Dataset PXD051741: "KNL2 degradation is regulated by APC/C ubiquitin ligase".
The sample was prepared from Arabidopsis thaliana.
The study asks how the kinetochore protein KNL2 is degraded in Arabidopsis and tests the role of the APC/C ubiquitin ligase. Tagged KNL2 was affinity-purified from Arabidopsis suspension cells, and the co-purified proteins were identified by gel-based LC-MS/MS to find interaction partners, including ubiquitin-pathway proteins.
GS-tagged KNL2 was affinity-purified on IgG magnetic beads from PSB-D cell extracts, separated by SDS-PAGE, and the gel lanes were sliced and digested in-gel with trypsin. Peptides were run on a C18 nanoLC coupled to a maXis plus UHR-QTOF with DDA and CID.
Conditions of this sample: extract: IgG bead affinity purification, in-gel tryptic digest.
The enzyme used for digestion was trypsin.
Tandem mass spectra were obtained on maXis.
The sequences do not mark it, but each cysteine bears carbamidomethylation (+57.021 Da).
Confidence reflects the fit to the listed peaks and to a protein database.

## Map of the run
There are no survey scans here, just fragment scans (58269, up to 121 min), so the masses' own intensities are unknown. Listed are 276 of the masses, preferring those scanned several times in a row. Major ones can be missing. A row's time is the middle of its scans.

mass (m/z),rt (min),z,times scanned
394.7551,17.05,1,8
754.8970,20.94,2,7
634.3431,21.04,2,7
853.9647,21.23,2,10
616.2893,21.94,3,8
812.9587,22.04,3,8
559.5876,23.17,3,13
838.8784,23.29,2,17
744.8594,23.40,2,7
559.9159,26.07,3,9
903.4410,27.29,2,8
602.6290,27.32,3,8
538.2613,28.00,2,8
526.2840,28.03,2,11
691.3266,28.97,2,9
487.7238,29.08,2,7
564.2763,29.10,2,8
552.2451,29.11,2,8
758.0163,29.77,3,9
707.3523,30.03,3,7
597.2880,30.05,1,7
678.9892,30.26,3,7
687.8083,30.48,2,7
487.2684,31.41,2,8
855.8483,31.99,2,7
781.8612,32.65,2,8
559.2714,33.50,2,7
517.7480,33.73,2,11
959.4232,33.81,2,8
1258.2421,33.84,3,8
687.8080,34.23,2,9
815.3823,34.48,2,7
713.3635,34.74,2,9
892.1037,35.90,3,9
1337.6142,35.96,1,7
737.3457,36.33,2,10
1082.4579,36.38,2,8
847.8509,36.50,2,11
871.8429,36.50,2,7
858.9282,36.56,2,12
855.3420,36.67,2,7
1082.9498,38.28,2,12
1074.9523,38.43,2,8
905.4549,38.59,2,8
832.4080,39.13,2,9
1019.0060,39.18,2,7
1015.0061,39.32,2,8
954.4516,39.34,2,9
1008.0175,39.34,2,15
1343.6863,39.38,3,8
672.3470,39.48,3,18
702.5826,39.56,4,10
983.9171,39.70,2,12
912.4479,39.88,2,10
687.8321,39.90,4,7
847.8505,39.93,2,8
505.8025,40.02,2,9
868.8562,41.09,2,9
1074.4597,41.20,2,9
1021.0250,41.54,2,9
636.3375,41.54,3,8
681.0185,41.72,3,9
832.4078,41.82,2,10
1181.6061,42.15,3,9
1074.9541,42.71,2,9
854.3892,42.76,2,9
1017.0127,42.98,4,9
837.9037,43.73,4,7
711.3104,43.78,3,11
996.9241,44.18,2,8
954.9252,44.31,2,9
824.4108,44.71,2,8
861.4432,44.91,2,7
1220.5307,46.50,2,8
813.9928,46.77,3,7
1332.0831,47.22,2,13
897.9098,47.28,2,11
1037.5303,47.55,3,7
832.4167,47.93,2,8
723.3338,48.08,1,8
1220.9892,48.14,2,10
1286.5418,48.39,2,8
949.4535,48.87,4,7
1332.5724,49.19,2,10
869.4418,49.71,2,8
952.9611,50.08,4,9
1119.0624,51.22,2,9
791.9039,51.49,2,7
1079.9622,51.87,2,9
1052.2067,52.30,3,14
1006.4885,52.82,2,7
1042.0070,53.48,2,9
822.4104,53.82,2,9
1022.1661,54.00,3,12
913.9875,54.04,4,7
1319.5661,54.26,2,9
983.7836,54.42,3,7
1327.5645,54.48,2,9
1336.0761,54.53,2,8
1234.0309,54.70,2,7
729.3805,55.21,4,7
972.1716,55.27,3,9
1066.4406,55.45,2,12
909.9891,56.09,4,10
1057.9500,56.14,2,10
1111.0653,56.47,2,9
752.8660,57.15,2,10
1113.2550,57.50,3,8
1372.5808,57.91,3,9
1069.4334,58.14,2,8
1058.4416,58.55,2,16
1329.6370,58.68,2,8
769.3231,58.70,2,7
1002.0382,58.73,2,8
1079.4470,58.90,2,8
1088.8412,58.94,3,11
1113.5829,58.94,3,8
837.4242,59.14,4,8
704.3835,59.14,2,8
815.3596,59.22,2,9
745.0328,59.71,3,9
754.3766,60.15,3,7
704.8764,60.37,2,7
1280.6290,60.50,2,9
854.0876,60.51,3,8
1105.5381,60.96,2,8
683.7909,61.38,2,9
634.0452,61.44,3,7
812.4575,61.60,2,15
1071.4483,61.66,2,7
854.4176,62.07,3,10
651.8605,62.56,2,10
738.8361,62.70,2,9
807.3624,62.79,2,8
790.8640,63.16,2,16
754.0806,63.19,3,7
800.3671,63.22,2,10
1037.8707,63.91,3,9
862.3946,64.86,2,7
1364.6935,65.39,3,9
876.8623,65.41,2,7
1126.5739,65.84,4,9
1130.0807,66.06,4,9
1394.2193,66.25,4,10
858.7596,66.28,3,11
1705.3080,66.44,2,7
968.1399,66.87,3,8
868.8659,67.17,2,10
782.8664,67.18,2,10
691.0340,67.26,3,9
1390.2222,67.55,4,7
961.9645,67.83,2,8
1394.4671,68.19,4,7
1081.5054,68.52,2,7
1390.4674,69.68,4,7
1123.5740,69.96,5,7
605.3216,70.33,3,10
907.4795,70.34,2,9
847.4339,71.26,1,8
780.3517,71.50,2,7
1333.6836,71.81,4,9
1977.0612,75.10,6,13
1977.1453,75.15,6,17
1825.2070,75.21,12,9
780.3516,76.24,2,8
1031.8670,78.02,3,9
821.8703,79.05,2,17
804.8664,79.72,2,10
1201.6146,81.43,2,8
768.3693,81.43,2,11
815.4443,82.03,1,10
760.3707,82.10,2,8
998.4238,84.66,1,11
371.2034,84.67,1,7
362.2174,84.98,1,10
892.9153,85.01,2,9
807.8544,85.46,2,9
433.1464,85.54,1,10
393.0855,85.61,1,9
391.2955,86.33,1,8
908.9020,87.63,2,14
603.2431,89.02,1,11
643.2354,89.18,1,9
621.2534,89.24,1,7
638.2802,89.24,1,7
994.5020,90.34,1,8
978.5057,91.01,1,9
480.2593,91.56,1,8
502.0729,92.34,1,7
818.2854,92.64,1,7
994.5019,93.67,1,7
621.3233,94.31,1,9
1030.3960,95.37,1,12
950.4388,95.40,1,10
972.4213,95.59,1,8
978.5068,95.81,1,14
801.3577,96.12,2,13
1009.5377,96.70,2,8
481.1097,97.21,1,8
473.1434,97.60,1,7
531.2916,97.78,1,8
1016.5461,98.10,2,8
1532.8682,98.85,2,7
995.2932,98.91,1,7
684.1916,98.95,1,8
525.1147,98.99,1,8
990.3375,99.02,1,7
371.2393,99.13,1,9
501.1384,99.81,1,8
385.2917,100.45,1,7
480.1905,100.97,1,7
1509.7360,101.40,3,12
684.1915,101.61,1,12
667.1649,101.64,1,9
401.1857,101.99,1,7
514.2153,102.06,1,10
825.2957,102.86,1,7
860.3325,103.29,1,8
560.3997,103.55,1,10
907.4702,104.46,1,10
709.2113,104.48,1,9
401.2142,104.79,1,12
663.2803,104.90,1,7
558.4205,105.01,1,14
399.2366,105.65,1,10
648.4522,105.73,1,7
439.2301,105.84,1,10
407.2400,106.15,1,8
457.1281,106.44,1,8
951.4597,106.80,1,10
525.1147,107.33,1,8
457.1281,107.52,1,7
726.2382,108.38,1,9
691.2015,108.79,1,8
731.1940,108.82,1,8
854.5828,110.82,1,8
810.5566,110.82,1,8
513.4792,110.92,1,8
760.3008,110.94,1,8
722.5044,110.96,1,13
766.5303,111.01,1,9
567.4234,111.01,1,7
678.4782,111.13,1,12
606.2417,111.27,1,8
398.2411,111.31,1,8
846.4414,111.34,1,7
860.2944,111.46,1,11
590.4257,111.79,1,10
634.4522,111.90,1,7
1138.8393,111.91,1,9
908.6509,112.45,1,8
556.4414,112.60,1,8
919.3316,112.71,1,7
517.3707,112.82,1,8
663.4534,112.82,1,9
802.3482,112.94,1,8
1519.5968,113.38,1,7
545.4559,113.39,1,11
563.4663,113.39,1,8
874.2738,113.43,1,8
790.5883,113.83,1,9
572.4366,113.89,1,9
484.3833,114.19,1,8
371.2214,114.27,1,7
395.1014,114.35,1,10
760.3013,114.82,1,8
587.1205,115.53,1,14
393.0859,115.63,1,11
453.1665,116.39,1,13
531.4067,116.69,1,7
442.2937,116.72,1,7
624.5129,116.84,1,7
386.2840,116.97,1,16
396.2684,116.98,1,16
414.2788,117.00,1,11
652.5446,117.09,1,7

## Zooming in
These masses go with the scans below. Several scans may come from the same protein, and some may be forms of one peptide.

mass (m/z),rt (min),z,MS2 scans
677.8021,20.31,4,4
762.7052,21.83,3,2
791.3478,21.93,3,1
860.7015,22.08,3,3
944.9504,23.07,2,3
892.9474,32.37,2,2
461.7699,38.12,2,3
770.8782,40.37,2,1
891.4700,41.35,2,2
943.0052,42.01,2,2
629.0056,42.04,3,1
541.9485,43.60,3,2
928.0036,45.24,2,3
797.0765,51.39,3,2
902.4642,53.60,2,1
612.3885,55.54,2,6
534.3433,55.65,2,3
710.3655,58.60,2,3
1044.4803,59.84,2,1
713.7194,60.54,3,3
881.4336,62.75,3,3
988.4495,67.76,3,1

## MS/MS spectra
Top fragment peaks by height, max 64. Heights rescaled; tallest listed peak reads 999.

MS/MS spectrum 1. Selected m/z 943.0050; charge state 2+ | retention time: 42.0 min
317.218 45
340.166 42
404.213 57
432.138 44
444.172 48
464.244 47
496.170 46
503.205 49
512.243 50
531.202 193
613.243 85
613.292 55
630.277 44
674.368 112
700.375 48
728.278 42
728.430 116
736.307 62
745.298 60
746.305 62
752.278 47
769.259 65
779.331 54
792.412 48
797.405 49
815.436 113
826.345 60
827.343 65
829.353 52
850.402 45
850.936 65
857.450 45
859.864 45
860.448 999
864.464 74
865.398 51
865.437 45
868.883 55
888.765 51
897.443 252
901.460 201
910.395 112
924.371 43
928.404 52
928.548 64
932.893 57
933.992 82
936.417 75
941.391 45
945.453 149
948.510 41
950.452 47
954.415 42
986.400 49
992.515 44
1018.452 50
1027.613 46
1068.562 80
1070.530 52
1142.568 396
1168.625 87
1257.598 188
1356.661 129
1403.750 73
Assignments: p-18^2 933.992, y9 1068.562, y12 1403.750, y7 792.412, b7-18 700.375, b5-18 464.244
Top hit: SPPSLHVVYINTSLETK
Confidence: uncertain, 60%
Alternative assignments: -

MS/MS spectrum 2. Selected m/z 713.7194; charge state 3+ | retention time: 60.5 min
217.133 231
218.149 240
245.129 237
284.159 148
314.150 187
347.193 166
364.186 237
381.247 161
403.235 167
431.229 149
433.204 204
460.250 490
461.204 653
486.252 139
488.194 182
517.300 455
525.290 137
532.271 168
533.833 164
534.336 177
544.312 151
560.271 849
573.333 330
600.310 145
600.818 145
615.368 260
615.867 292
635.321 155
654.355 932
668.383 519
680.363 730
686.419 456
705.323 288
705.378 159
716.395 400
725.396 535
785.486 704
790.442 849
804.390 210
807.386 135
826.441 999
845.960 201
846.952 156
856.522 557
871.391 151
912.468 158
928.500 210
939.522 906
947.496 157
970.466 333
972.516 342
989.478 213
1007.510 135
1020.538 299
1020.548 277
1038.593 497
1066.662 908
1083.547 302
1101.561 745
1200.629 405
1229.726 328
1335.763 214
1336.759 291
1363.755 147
Assignments: y8 826.441, y6 654.355, y9 939.522, y15^2 790.442, b5 560.271, b10 1101.561, internal PSFE 461.204, y7 725.396, y13^2 668.383, y10 1038.593, y5 517.300, b11 1200.629, b9-18 970.466, b10-18 1083.547, y13+i 1336.759, internal PSFEPF 705.323, y19^2 1020.548, y2 218.149, internal PF 245.129, internal PF-28 217.133, y13 1335.763, y17^2 928.500, b7 804.390, y16-18^2 845.960, a4 403.235, y3 347.193, b4 431.229, b3 284.159
Top hit: VPSFEPFPSLVLTAHGIEAK
Confidence: secure, 99%
Alternative assignments: -

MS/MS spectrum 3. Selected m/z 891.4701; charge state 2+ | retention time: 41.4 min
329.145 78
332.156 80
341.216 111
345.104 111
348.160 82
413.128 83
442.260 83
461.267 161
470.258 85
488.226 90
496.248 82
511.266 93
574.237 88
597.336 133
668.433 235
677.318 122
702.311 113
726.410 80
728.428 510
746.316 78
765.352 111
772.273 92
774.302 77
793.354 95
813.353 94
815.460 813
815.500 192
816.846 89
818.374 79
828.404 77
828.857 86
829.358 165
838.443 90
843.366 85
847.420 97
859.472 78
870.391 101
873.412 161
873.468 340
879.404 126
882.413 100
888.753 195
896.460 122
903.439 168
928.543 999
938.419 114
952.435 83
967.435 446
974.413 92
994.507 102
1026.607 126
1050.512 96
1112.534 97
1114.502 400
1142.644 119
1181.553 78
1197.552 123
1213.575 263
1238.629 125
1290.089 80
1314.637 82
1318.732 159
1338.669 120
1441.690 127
Assignments: y9 967.435, y10 1114.502, y11 1213.575, b6 668.433, b7 815.500, y9-64 903.439, y13 1441.690, y8 870.391, y10-64 1050.512, p-64^2 859.472
Top hit: LKVEVVFPVSSDSM[+15.9949]TK
Confidence: probable, 90%
Alternative assignments: -

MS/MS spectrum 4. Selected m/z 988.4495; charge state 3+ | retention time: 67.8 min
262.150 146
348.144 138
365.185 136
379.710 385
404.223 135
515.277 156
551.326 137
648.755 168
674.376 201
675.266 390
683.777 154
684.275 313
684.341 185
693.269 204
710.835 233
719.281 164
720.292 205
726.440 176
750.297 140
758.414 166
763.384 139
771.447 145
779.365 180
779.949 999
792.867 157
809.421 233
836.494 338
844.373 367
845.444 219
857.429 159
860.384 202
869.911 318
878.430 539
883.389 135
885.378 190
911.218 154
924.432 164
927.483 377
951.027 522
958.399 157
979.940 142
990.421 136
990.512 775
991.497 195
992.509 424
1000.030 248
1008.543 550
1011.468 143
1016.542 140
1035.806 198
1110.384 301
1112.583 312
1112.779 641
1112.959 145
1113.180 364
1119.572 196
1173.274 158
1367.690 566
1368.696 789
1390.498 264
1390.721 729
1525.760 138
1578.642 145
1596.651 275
Assignments: y12+i 1368.696, y12 1367.690, b6-18 675.266, b16 1596.651, y7 809.421, b6 693.269, y12^2 684.341, y2 262.150, b16-18 1578.642, b7 750.297, y14^2 763.384, y14 1525.760, y4 404.223
Top hit: M[+15.9949]SDETIGCSLADAASAPAYLNYLEAASR
Confidence: probable, 90%
Alternative assignments: -

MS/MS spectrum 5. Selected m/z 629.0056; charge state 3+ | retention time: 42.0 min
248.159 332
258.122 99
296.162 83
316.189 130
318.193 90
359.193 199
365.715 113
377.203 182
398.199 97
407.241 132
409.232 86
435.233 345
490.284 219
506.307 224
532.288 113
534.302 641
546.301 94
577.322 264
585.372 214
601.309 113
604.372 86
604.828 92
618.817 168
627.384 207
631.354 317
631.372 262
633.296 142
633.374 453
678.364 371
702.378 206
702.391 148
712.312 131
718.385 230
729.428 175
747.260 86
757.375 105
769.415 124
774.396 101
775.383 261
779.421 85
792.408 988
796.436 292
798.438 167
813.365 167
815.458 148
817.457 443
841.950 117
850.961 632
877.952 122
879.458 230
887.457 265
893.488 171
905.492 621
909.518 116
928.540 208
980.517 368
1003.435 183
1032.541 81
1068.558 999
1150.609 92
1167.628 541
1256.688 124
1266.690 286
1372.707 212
Assignments: y9 1068.558, y7 792.408, internal PSLHV 534.302, y15^2 850.961, y8 905.492, y10 1167.628, internal PSLHVV 633.374, b8 817.457, y6 678.364, b9 980.517, internal PSLH 435.233, y2 248.159, internal PPSLHV 631.354, y11 1266.690, y5 577.322, y7-17 775.383, b7 718.385, y4 490.284, y12^2 702.378, y3-18 359.193, y3 377.203, y15-18^2 841.950, b6-18 601.309, internal PPSLH 532.288, y7-18 774.396, y10-17 1150.609, b8^2 409.232
Top hit: SPPSLHVVYINTSLETK
Confidence: secure, 99%
Alternative assignments: -

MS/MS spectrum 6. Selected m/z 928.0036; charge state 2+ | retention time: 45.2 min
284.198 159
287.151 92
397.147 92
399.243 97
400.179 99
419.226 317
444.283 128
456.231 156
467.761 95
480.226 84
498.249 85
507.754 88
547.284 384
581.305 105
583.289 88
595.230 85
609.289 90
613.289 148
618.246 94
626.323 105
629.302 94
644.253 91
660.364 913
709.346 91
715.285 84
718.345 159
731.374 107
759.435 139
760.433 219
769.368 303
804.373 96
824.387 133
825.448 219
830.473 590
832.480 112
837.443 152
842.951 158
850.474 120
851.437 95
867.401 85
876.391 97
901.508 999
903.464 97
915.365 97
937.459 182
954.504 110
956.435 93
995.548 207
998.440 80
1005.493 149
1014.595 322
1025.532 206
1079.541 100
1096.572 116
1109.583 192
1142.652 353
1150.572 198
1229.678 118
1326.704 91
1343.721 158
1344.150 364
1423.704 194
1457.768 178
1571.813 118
Assignments: y9 901.508, y6 660.364, y8 830.473, y5 547.284, y11 1142.652, y10 1014.595, y4 419.226, b10 1025.532, y14 1457.768, b3 284.198, y16^2 842.951, y13 1343.721, y7 759.435, b8-17 824.387, y15 1571.813, y12 1229.678, b11 1096.572, b9 954.504, b6 626.323, b11-17 1079.541, y13-17 1326.704
Top hit: AVINNNSQLAAVLQNSAK
Confidence: secure, 99%
Alternative assignments: -

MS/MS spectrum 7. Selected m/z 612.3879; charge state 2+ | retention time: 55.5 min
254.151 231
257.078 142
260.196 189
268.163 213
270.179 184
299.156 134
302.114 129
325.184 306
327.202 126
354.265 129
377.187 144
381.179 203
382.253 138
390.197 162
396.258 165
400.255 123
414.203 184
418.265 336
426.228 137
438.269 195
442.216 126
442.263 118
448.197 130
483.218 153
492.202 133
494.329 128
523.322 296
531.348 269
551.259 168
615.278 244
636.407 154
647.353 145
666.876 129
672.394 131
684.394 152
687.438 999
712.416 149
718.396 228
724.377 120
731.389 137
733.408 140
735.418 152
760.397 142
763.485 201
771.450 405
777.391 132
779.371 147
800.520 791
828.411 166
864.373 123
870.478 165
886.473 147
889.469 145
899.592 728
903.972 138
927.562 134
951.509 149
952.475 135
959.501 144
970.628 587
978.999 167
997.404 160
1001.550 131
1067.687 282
Assignments: y7 687.438, y8 800.520, y9 899.592, y10 970.628, y4 418.265, b4 325.184, y11 1067.687, y5 531.348, b3 254.151, internal VPA 268.163, internal PAVIG 438.269, y2 260.196, internal VIG 270.179, internal GVLG 327.202, y4-18 400.255
Top hit: GVPAVIGVLGTIK
Confidence: secure, 99%
Alternative assignments: -

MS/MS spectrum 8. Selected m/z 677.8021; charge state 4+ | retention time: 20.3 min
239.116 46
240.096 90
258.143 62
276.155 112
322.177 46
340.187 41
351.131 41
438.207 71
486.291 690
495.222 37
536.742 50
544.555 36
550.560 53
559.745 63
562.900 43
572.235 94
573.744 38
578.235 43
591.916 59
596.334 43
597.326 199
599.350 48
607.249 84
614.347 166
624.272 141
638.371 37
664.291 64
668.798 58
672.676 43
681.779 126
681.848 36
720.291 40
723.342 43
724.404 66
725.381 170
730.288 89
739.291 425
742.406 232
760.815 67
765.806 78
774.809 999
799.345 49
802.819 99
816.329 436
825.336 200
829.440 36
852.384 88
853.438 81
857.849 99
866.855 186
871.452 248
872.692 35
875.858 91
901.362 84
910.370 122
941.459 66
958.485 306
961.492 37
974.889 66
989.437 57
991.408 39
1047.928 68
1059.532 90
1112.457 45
Assignments: b14^2 774.809, y4 486.291, b15-18^2 816.329, b13^2 739.291, y8 958.485, y7 871.452, y6 742.406, b15^2 825.336, y5-17 597.326, b16-18^2 866.855, y6-17 725.381, y5 614.347, b6 624.272, b12^2 681.779, b17-18^2 910.370, y2 276.155, b16^2 875.858, y9 1059.532, b13-18^2 730.288, b8 852.384, b6-17 607.249, y7-18 853.438, b14-18^2 765.806, b4 438.207, b19^2 1047.928, y8-17 941.459, y6-18 724.404, b18-18^2 974.889, b10^2 559.745, y2-18 258.143, b9 989.437, b15^3 550.560, internal PIE-18 322.177, b7 723.342, y5-18 596.334, internal PIE 340.187, b9^2 495.222
Top hit: KGHDADVEHEEDDATTSEQQPIEK
Confidence: secure, 99%
Alternative assignments: -

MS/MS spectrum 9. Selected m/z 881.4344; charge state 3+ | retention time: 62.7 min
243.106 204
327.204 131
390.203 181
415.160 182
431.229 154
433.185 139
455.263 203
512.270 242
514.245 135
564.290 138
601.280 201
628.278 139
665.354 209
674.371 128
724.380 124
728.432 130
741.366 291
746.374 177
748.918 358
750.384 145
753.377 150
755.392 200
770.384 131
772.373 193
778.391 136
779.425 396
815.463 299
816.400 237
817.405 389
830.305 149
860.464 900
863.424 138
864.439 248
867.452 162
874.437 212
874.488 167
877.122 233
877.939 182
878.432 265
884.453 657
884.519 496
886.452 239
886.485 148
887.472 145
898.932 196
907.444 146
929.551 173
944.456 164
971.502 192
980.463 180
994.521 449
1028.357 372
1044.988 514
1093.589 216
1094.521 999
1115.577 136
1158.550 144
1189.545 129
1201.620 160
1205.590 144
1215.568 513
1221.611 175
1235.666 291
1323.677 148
Assignments: y18^2 1094.521, y17^2 1044.988, y20^2 1215.568, y14^2 817.405, b6-18 665.354, b4 455.263, y15^2 898.932, y6 772.373, y16^2 980.463, y8 944.456, y19^2 1158.550, b3 327.204
Top hit: IVNQVEYYFSDLNLATTDHLMR
Confidence: probable, 90%
Alternative assignments: -

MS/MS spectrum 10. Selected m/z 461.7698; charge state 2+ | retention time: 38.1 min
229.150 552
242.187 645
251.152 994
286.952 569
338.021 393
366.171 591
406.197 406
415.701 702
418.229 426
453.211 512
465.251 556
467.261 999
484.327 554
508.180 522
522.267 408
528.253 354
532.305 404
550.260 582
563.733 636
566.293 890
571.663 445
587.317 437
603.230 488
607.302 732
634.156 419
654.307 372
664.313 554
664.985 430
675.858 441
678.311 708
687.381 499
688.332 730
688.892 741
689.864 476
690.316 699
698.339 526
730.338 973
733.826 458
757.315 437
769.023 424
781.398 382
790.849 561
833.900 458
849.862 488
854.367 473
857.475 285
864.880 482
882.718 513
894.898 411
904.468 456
Assignments: b2 251.152, y2-18 242.187, b3 366.171, b5 550.260, b4 453.211, a5 522.267
Top hit: HLDSPLLK
Confidence: outside chance, 25%
Alternative assignments: -

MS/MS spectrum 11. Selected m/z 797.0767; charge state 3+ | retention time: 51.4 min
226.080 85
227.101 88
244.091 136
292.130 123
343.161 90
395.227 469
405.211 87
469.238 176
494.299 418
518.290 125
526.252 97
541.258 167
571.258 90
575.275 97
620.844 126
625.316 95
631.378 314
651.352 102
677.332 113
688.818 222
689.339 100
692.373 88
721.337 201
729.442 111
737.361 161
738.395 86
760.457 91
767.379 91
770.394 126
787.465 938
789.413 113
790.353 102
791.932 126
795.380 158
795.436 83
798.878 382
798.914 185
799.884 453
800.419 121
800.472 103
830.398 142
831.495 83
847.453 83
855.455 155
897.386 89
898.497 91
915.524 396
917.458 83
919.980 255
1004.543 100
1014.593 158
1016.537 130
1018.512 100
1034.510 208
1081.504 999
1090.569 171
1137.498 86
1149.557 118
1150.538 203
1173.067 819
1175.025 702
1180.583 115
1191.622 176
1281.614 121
Assignments: y8 787.465, y9 915.524, y6 631.378, b9 1034.510, y10 1014.593, b15^2 830.398, y12^2 620.844, y5 518.290, b10 1149.557, b10^2 575.275, y9-17 898.497
Top hit: IGVVAHFYM[+15.9949]DPEVQGVLTAAQK
Confidence: probable, 90%
Alternative assignments: -

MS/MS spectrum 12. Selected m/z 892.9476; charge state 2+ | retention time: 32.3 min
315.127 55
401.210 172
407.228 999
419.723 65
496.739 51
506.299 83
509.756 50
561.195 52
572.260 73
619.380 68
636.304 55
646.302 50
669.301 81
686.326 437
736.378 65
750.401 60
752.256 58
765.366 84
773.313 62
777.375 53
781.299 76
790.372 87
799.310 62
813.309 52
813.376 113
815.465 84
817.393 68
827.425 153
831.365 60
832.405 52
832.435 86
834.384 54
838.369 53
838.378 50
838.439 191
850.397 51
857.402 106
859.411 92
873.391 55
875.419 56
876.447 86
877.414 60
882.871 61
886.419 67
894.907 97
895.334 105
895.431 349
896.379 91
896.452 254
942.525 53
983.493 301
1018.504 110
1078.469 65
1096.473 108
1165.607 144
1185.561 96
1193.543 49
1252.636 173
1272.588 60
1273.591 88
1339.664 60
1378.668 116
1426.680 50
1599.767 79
Assignments: y3 407.228, y11 1252.636, y10 1165.607, b14 1378.668, y7-17 832.435, y4 506.299, y5 619.380, y12 1339.664
Top hit: IASSSSSSQTTELVPYK
Confidence: probable, 90%
Alternative assignments: -

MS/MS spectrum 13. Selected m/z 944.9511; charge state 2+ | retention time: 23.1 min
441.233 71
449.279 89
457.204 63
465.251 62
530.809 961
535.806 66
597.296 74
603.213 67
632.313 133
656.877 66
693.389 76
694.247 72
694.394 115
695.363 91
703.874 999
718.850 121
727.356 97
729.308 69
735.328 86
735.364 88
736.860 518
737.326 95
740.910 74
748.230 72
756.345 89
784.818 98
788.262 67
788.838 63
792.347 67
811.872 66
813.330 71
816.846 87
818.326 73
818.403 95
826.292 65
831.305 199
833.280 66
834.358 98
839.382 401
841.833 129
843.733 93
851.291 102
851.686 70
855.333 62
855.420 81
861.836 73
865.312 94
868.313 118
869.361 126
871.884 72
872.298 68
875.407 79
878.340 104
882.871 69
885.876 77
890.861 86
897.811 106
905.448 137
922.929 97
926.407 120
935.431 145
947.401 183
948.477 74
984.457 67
Assignments: y10 905.448, y7 632.313, y9 818.403, b8 756.345, b9 855.420, b10 984.457, b5-18 465.251
Top hit: VPASQGSEVESSVGGGSAQR
Confidence: favoured, 70%
Alternative assignments: -

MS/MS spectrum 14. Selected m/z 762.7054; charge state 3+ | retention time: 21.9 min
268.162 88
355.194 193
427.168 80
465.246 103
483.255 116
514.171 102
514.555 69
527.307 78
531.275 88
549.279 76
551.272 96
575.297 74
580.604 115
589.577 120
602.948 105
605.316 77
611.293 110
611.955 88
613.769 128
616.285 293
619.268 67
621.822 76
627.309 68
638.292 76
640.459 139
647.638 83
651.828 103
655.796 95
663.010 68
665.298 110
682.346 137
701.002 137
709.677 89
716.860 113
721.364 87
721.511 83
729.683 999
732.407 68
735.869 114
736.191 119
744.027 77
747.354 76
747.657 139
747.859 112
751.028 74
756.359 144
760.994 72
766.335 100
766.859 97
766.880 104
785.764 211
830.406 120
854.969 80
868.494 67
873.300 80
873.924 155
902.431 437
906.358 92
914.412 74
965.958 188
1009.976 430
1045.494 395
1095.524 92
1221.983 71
Assignments: y23^3 729.683, y19^2 902.431, y21^2 1009.976, y22^2 1045.494, b4 355.194, y18^2 873.924, y17^2 830.406, b5 483.255, y14^2 651.828, b5-18 465.246, b3 268.162, b7 627.309
Top hit: VPASQGSEVESSVGGGSAQRPGSR
Confidence: probable, 90%
Alternative assignments: -

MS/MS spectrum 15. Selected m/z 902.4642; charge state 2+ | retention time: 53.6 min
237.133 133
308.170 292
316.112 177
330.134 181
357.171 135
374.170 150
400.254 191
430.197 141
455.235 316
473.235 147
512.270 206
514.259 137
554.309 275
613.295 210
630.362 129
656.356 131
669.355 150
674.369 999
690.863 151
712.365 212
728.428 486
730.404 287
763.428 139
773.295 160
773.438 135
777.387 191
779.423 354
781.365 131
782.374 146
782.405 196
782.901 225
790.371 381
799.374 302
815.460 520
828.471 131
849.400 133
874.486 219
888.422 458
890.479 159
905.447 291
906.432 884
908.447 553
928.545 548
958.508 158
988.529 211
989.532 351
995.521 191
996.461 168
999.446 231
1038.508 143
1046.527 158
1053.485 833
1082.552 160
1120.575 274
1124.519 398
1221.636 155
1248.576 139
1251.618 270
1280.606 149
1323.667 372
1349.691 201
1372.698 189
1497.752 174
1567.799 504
Assignments: y13 1567.799, b4 455.235, b3 308.170, b5 554.309, y11 1349.691, y8 958.508, b2 237.133
Top hit: VHAFVEYEIVELAER
Confidence: probable, 90%
Alternative assignments: -

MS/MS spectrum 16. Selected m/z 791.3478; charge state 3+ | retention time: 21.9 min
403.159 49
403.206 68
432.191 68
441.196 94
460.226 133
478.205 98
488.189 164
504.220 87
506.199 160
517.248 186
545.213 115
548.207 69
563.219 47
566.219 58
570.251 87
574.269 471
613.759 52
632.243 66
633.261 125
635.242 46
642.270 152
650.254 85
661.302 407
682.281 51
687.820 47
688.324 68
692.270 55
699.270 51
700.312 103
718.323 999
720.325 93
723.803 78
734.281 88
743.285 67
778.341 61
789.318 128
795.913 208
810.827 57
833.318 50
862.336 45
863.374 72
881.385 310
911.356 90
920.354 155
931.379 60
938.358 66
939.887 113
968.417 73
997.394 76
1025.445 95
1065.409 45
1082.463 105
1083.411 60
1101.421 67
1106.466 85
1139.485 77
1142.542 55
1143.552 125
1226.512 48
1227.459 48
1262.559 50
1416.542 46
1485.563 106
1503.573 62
Assignments: y11 1106.466, b10 997.394, y14^2 688.324, y13 1262.559
Top hit: GGSHETEGNQIGVSNSEAEAEGGR
Confidence: uncertain, 60%
Alternative assignments: -

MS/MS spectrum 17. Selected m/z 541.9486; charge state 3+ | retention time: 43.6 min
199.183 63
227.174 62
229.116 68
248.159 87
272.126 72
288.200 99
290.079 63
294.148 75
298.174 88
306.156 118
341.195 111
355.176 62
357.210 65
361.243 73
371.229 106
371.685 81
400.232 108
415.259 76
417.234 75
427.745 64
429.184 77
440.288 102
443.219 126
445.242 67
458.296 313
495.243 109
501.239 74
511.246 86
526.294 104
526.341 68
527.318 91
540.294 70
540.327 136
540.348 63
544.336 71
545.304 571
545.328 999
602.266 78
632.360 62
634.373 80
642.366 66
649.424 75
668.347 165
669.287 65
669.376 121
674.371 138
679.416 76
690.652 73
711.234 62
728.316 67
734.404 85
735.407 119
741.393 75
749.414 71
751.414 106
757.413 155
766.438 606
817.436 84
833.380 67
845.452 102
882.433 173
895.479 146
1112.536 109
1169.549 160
Assignments: y6 766.438, y7 895.479, y3 443.219, y5 669.376, y2 306.156, y9 1112.536, y6-17 749.414, a2 199.183, b2 227.174
Top hit: LIADVGCEPILHMR
Confidence: secure, 99%
Alternative assignments: -

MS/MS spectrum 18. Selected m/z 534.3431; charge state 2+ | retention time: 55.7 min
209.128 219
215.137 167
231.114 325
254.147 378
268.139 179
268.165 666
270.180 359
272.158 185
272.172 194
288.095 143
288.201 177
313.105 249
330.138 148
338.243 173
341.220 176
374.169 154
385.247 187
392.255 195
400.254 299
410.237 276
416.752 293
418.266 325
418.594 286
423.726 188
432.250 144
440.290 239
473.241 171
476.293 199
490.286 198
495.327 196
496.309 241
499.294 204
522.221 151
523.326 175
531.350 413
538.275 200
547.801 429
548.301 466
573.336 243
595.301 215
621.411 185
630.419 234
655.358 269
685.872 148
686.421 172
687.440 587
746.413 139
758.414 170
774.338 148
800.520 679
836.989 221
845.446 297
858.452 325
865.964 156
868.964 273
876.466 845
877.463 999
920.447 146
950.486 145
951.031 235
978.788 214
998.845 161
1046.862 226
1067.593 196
Compared with scan 7, the neutral mass is about 156.09 Da lighter. Recurring here: scan 7's y4, y5, y7 and y8.
Assignments: y8 800.520, b3 268.165, y7 687.440, y5 531.350, y4 418.266, y4-18 400.254, y6 630.419, y8-17^2 392.255
Top hit: PAVIGVLGTIK
Confidence: secure, 98%
Alternative assignments: -

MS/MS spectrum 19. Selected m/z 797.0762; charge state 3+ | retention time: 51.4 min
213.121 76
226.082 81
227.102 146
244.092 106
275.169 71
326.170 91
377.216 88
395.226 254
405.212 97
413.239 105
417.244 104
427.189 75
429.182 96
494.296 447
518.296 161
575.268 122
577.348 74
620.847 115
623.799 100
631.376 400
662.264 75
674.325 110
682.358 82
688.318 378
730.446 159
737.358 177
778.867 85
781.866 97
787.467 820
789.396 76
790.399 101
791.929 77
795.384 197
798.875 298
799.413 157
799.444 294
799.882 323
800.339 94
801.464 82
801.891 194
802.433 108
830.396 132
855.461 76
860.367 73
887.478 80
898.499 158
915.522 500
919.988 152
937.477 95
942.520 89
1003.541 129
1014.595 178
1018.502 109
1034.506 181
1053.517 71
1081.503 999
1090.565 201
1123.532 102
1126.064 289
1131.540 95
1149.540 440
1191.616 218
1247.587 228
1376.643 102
The same precursor as scan 11 and at about the same time. Recurring here: that scan's b10^2, b15^2, y5, y6, y8, y9, y10 and y12^2.
Assignments: y8 787.467, y9 915.522, b10 1149.540, y6 631.376, b12^2 688.318, b14^2 801.891, b9 1034.506, y10 1014.595, y5 518.296, y7 730.446, y9-17 898.499, b15^2 830.396, b10^2 575.268, y12^2 620.847, y4 417.244, b11^2 623.799, b10-18 1131.540, internal PEV 326.170, b8 887.478, b6 577.348, y2 275.169
Top hit: IGVVAHFYM[+15.9949]DPEVQGVLTAAQK
Confidence: secure, 99%
Alternative assignments: -

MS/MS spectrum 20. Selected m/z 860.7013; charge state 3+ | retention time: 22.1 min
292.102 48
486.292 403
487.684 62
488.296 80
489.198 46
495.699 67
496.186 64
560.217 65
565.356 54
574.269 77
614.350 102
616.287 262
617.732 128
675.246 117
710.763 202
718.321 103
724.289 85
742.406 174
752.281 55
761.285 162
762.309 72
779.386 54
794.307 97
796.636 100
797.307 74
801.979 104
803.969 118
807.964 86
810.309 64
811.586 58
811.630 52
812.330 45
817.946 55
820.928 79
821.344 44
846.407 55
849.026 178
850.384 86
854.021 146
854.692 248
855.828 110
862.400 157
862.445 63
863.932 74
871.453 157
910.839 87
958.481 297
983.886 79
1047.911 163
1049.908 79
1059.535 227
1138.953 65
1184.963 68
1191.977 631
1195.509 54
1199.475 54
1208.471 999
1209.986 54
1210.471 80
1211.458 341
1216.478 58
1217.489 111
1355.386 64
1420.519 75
Compared with scan 8, the neutral mass is about 128.10 Da lighter. The peaks in common include scan 8's y4, y5, y6, y7, y8 and y9. Moved by the same mass, divided by the ion's charge: scan 8's b6 to 496.186 (b5 here), b8 to 724.289 (b7 here), b10^2 to 495.699 (b9^2 here), b12^2 to 617.732 (b11^2 here), b13^2 to 675.246 (b12^2 here).
Assignments: y4 486.292, y8 958.481, p-18^3 854.692, y9 1059.535, b13^2 710.763, y6 742.406, b19^2 1047.911, b14^2 761.285, y7 871.453, b11^2 617.732, b12^2 675.246, b22^2 1217.489, y5 614.350, b17-18^2 910.839, b7 724.289, b18^2 983.886, b13 1420.519, b9^2 495.699, b10^2 560.217, b5 496.186, b14-18^2 752.281, b3-18 292.102
Top hit: GHDADVEHEEDDATTSEQQPIEK
Confidence: secure, 99%
Alternative assignments: -

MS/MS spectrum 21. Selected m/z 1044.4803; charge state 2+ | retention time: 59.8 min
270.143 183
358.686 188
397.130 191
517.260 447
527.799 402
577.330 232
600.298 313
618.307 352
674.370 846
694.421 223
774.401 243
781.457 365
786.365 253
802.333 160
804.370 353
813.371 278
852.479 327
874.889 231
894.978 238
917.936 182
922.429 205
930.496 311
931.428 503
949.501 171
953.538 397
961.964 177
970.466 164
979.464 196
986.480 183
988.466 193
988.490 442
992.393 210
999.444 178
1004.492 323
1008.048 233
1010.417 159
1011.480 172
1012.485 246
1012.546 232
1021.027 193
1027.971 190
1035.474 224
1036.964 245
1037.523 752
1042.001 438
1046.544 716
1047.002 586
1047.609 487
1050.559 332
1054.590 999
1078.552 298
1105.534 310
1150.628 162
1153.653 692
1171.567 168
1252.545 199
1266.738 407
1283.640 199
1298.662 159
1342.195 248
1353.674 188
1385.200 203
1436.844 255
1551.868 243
Assignments: y10-17 1004.492, y11 1078.552, p-64^2 1012.485, p-18^2 1035.474, b9-18 992.393, y14 1353.674, b9 1010.417
Top hit: NIMDM[+15.9949]NAGFGGFAAALESQK
Confidence: outside chance, 35%
Alternative assignments: NIM[+15.9949]DMNAGFGGFAAALESQK (outside chance, 25%)
The site of the modification is ambiguous.

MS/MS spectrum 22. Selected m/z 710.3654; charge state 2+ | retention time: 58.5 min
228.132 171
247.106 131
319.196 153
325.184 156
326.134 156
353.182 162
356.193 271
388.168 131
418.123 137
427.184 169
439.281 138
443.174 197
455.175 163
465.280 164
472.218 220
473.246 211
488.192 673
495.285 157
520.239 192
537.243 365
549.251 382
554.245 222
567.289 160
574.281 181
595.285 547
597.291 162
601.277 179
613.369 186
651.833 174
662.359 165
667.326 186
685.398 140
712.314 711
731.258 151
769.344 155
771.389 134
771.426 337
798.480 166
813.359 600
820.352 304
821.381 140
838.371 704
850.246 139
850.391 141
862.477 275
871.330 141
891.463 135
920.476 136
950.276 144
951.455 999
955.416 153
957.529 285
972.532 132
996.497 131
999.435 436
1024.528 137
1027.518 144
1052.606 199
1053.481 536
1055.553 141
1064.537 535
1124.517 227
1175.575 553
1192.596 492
Assignments: no assignments
Top hit: no confident match

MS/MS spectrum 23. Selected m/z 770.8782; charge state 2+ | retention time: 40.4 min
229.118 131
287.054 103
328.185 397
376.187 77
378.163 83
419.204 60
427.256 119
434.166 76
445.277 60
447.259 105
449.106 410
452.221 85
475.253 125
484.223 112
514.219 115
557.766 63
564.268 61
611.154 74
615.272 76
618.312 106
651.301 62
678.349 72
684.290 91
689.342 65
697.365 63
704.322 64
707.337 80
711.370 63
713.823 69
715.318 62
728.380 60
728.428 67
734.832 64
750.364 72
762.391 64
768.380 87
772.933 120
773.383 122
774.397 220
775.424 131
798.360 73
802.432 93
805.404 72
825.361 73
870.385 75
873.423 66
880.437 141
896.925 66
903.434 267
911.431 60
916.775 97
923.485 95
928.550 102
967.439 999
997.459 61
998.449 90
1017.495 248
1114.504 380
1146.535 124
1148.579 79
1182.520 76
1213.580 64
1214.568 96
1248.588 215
Against scan 3, this peptide measures about 241.18 Da lighter. Recurring here: scan 3's y8, y9, y10 and y11. Shifted by that mass: that scan's b6 to 427.256 (b4 here).
Assignments: y9 967.439, b3 328.185, y10 1114.504, b2 229.118, internal EVVF 475.253, b4 427.256, y9^2 484.223, y6 684.290, y9-64^2 452.221, y3-17 378.163, y8 870.385, y11 1213.580, y10^2 557.766
Top hit: VEVVFPVSSDSM[+15.9949]TK
Confidence: probable, 90%
Alternative assignments: -

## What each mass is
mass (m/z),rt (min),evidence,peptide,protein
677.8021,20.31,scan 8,KGHDADVEHEEDDATTSEQQPIEK,LARP6B
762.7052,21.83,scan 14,VPASQGSEVESSVGGGSAQRPGSR,CYCT1-5
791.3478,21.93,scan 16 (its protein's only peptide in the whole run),GGSHETEGNQIGVSNSEAEAEGGR (uncertain),"THO1, if the peptide is right (rests on one peptide)"
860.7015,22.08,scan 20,GHDADVEHEEDDATTSEQQPIEK,LARP6B
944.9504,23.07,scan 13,VPASQGSEVESSVGGGSAQR (uncertain),"CYCT1-5, if the peptide is right"
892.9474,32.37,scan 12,IASSSSSSQTTELVPYK,QS
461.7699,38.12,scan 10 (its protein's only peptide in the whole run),HLDSPLLK (only a guess),"At4g11170, if the peptide is right (rests on one peptide)"
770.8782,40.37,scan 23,VEVVFPVSSDSM[+15.9949]TK,QS
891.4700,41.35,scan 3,LKVEVVFPVSSDSM[+15.9949]TK,QS
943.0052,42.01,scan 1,SPPSLHVVYINTSLETK (uncertain),"QS, if the peptide is right"
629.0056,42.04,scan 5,SPPSLHVVYINTSLETK,QS
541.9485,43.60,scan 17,LIADVGCEPILHMR,QS
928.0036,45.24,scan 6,AVINNNSQLAAVLQNSAK,LARP6B
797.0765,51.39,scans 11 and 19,IGVVAHFYM[+15.9949]DPEVQGVLTAAQK,QS
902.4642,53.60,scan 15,VHAFVEYEIVELAER,LARP6B
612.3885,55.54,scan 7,GVPAVIGVLGTIK,At1g26850
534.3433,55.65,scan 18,PAVIGVLGTIK,At1g26850
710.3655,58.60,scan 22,unassigned,-
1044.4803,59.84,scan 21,NIMDM[+15.9949]NAGFGGFAAALESQK (only a guess),"At1g26850, if the peptide is right"
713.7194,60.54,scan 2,VPSFEPFPSLVLTAHGIEAK,QS
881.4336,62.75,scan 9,IVNQVEYYFSDLNLATTDHLMR,LARP6B
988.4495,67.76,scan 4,M[+15.9949]SDETIGCSLADAASAPAYLNYLEAASR,QS

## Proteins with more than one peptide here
- Scans 2, 3, 4, 5, 11, 12, 17, 19 and 23: 8 peptides of Quinolinate synthase, chloroplastic (QS, Q9FGS4). These scans cover residues 71-87, 226-245, 275-296, 353-397, 588-603 and 682-695 of its 718 residues. Scan 1 may belong here too.
- Scans 6, 8, 9, 15 and 20: 5 peptides of La-related protein 6B (LARP6B, O80567). These scans cover residues 197-218, 241-258, 345-359 and 396-419 of its 545 residues.
- Scans 7 and 18: 2 peptides of Probable methyltransferase PMT2 (At1g26850, B9DFI7). These scans cover residues 252-264 of its 616 residues. Scan 21 may belong here too.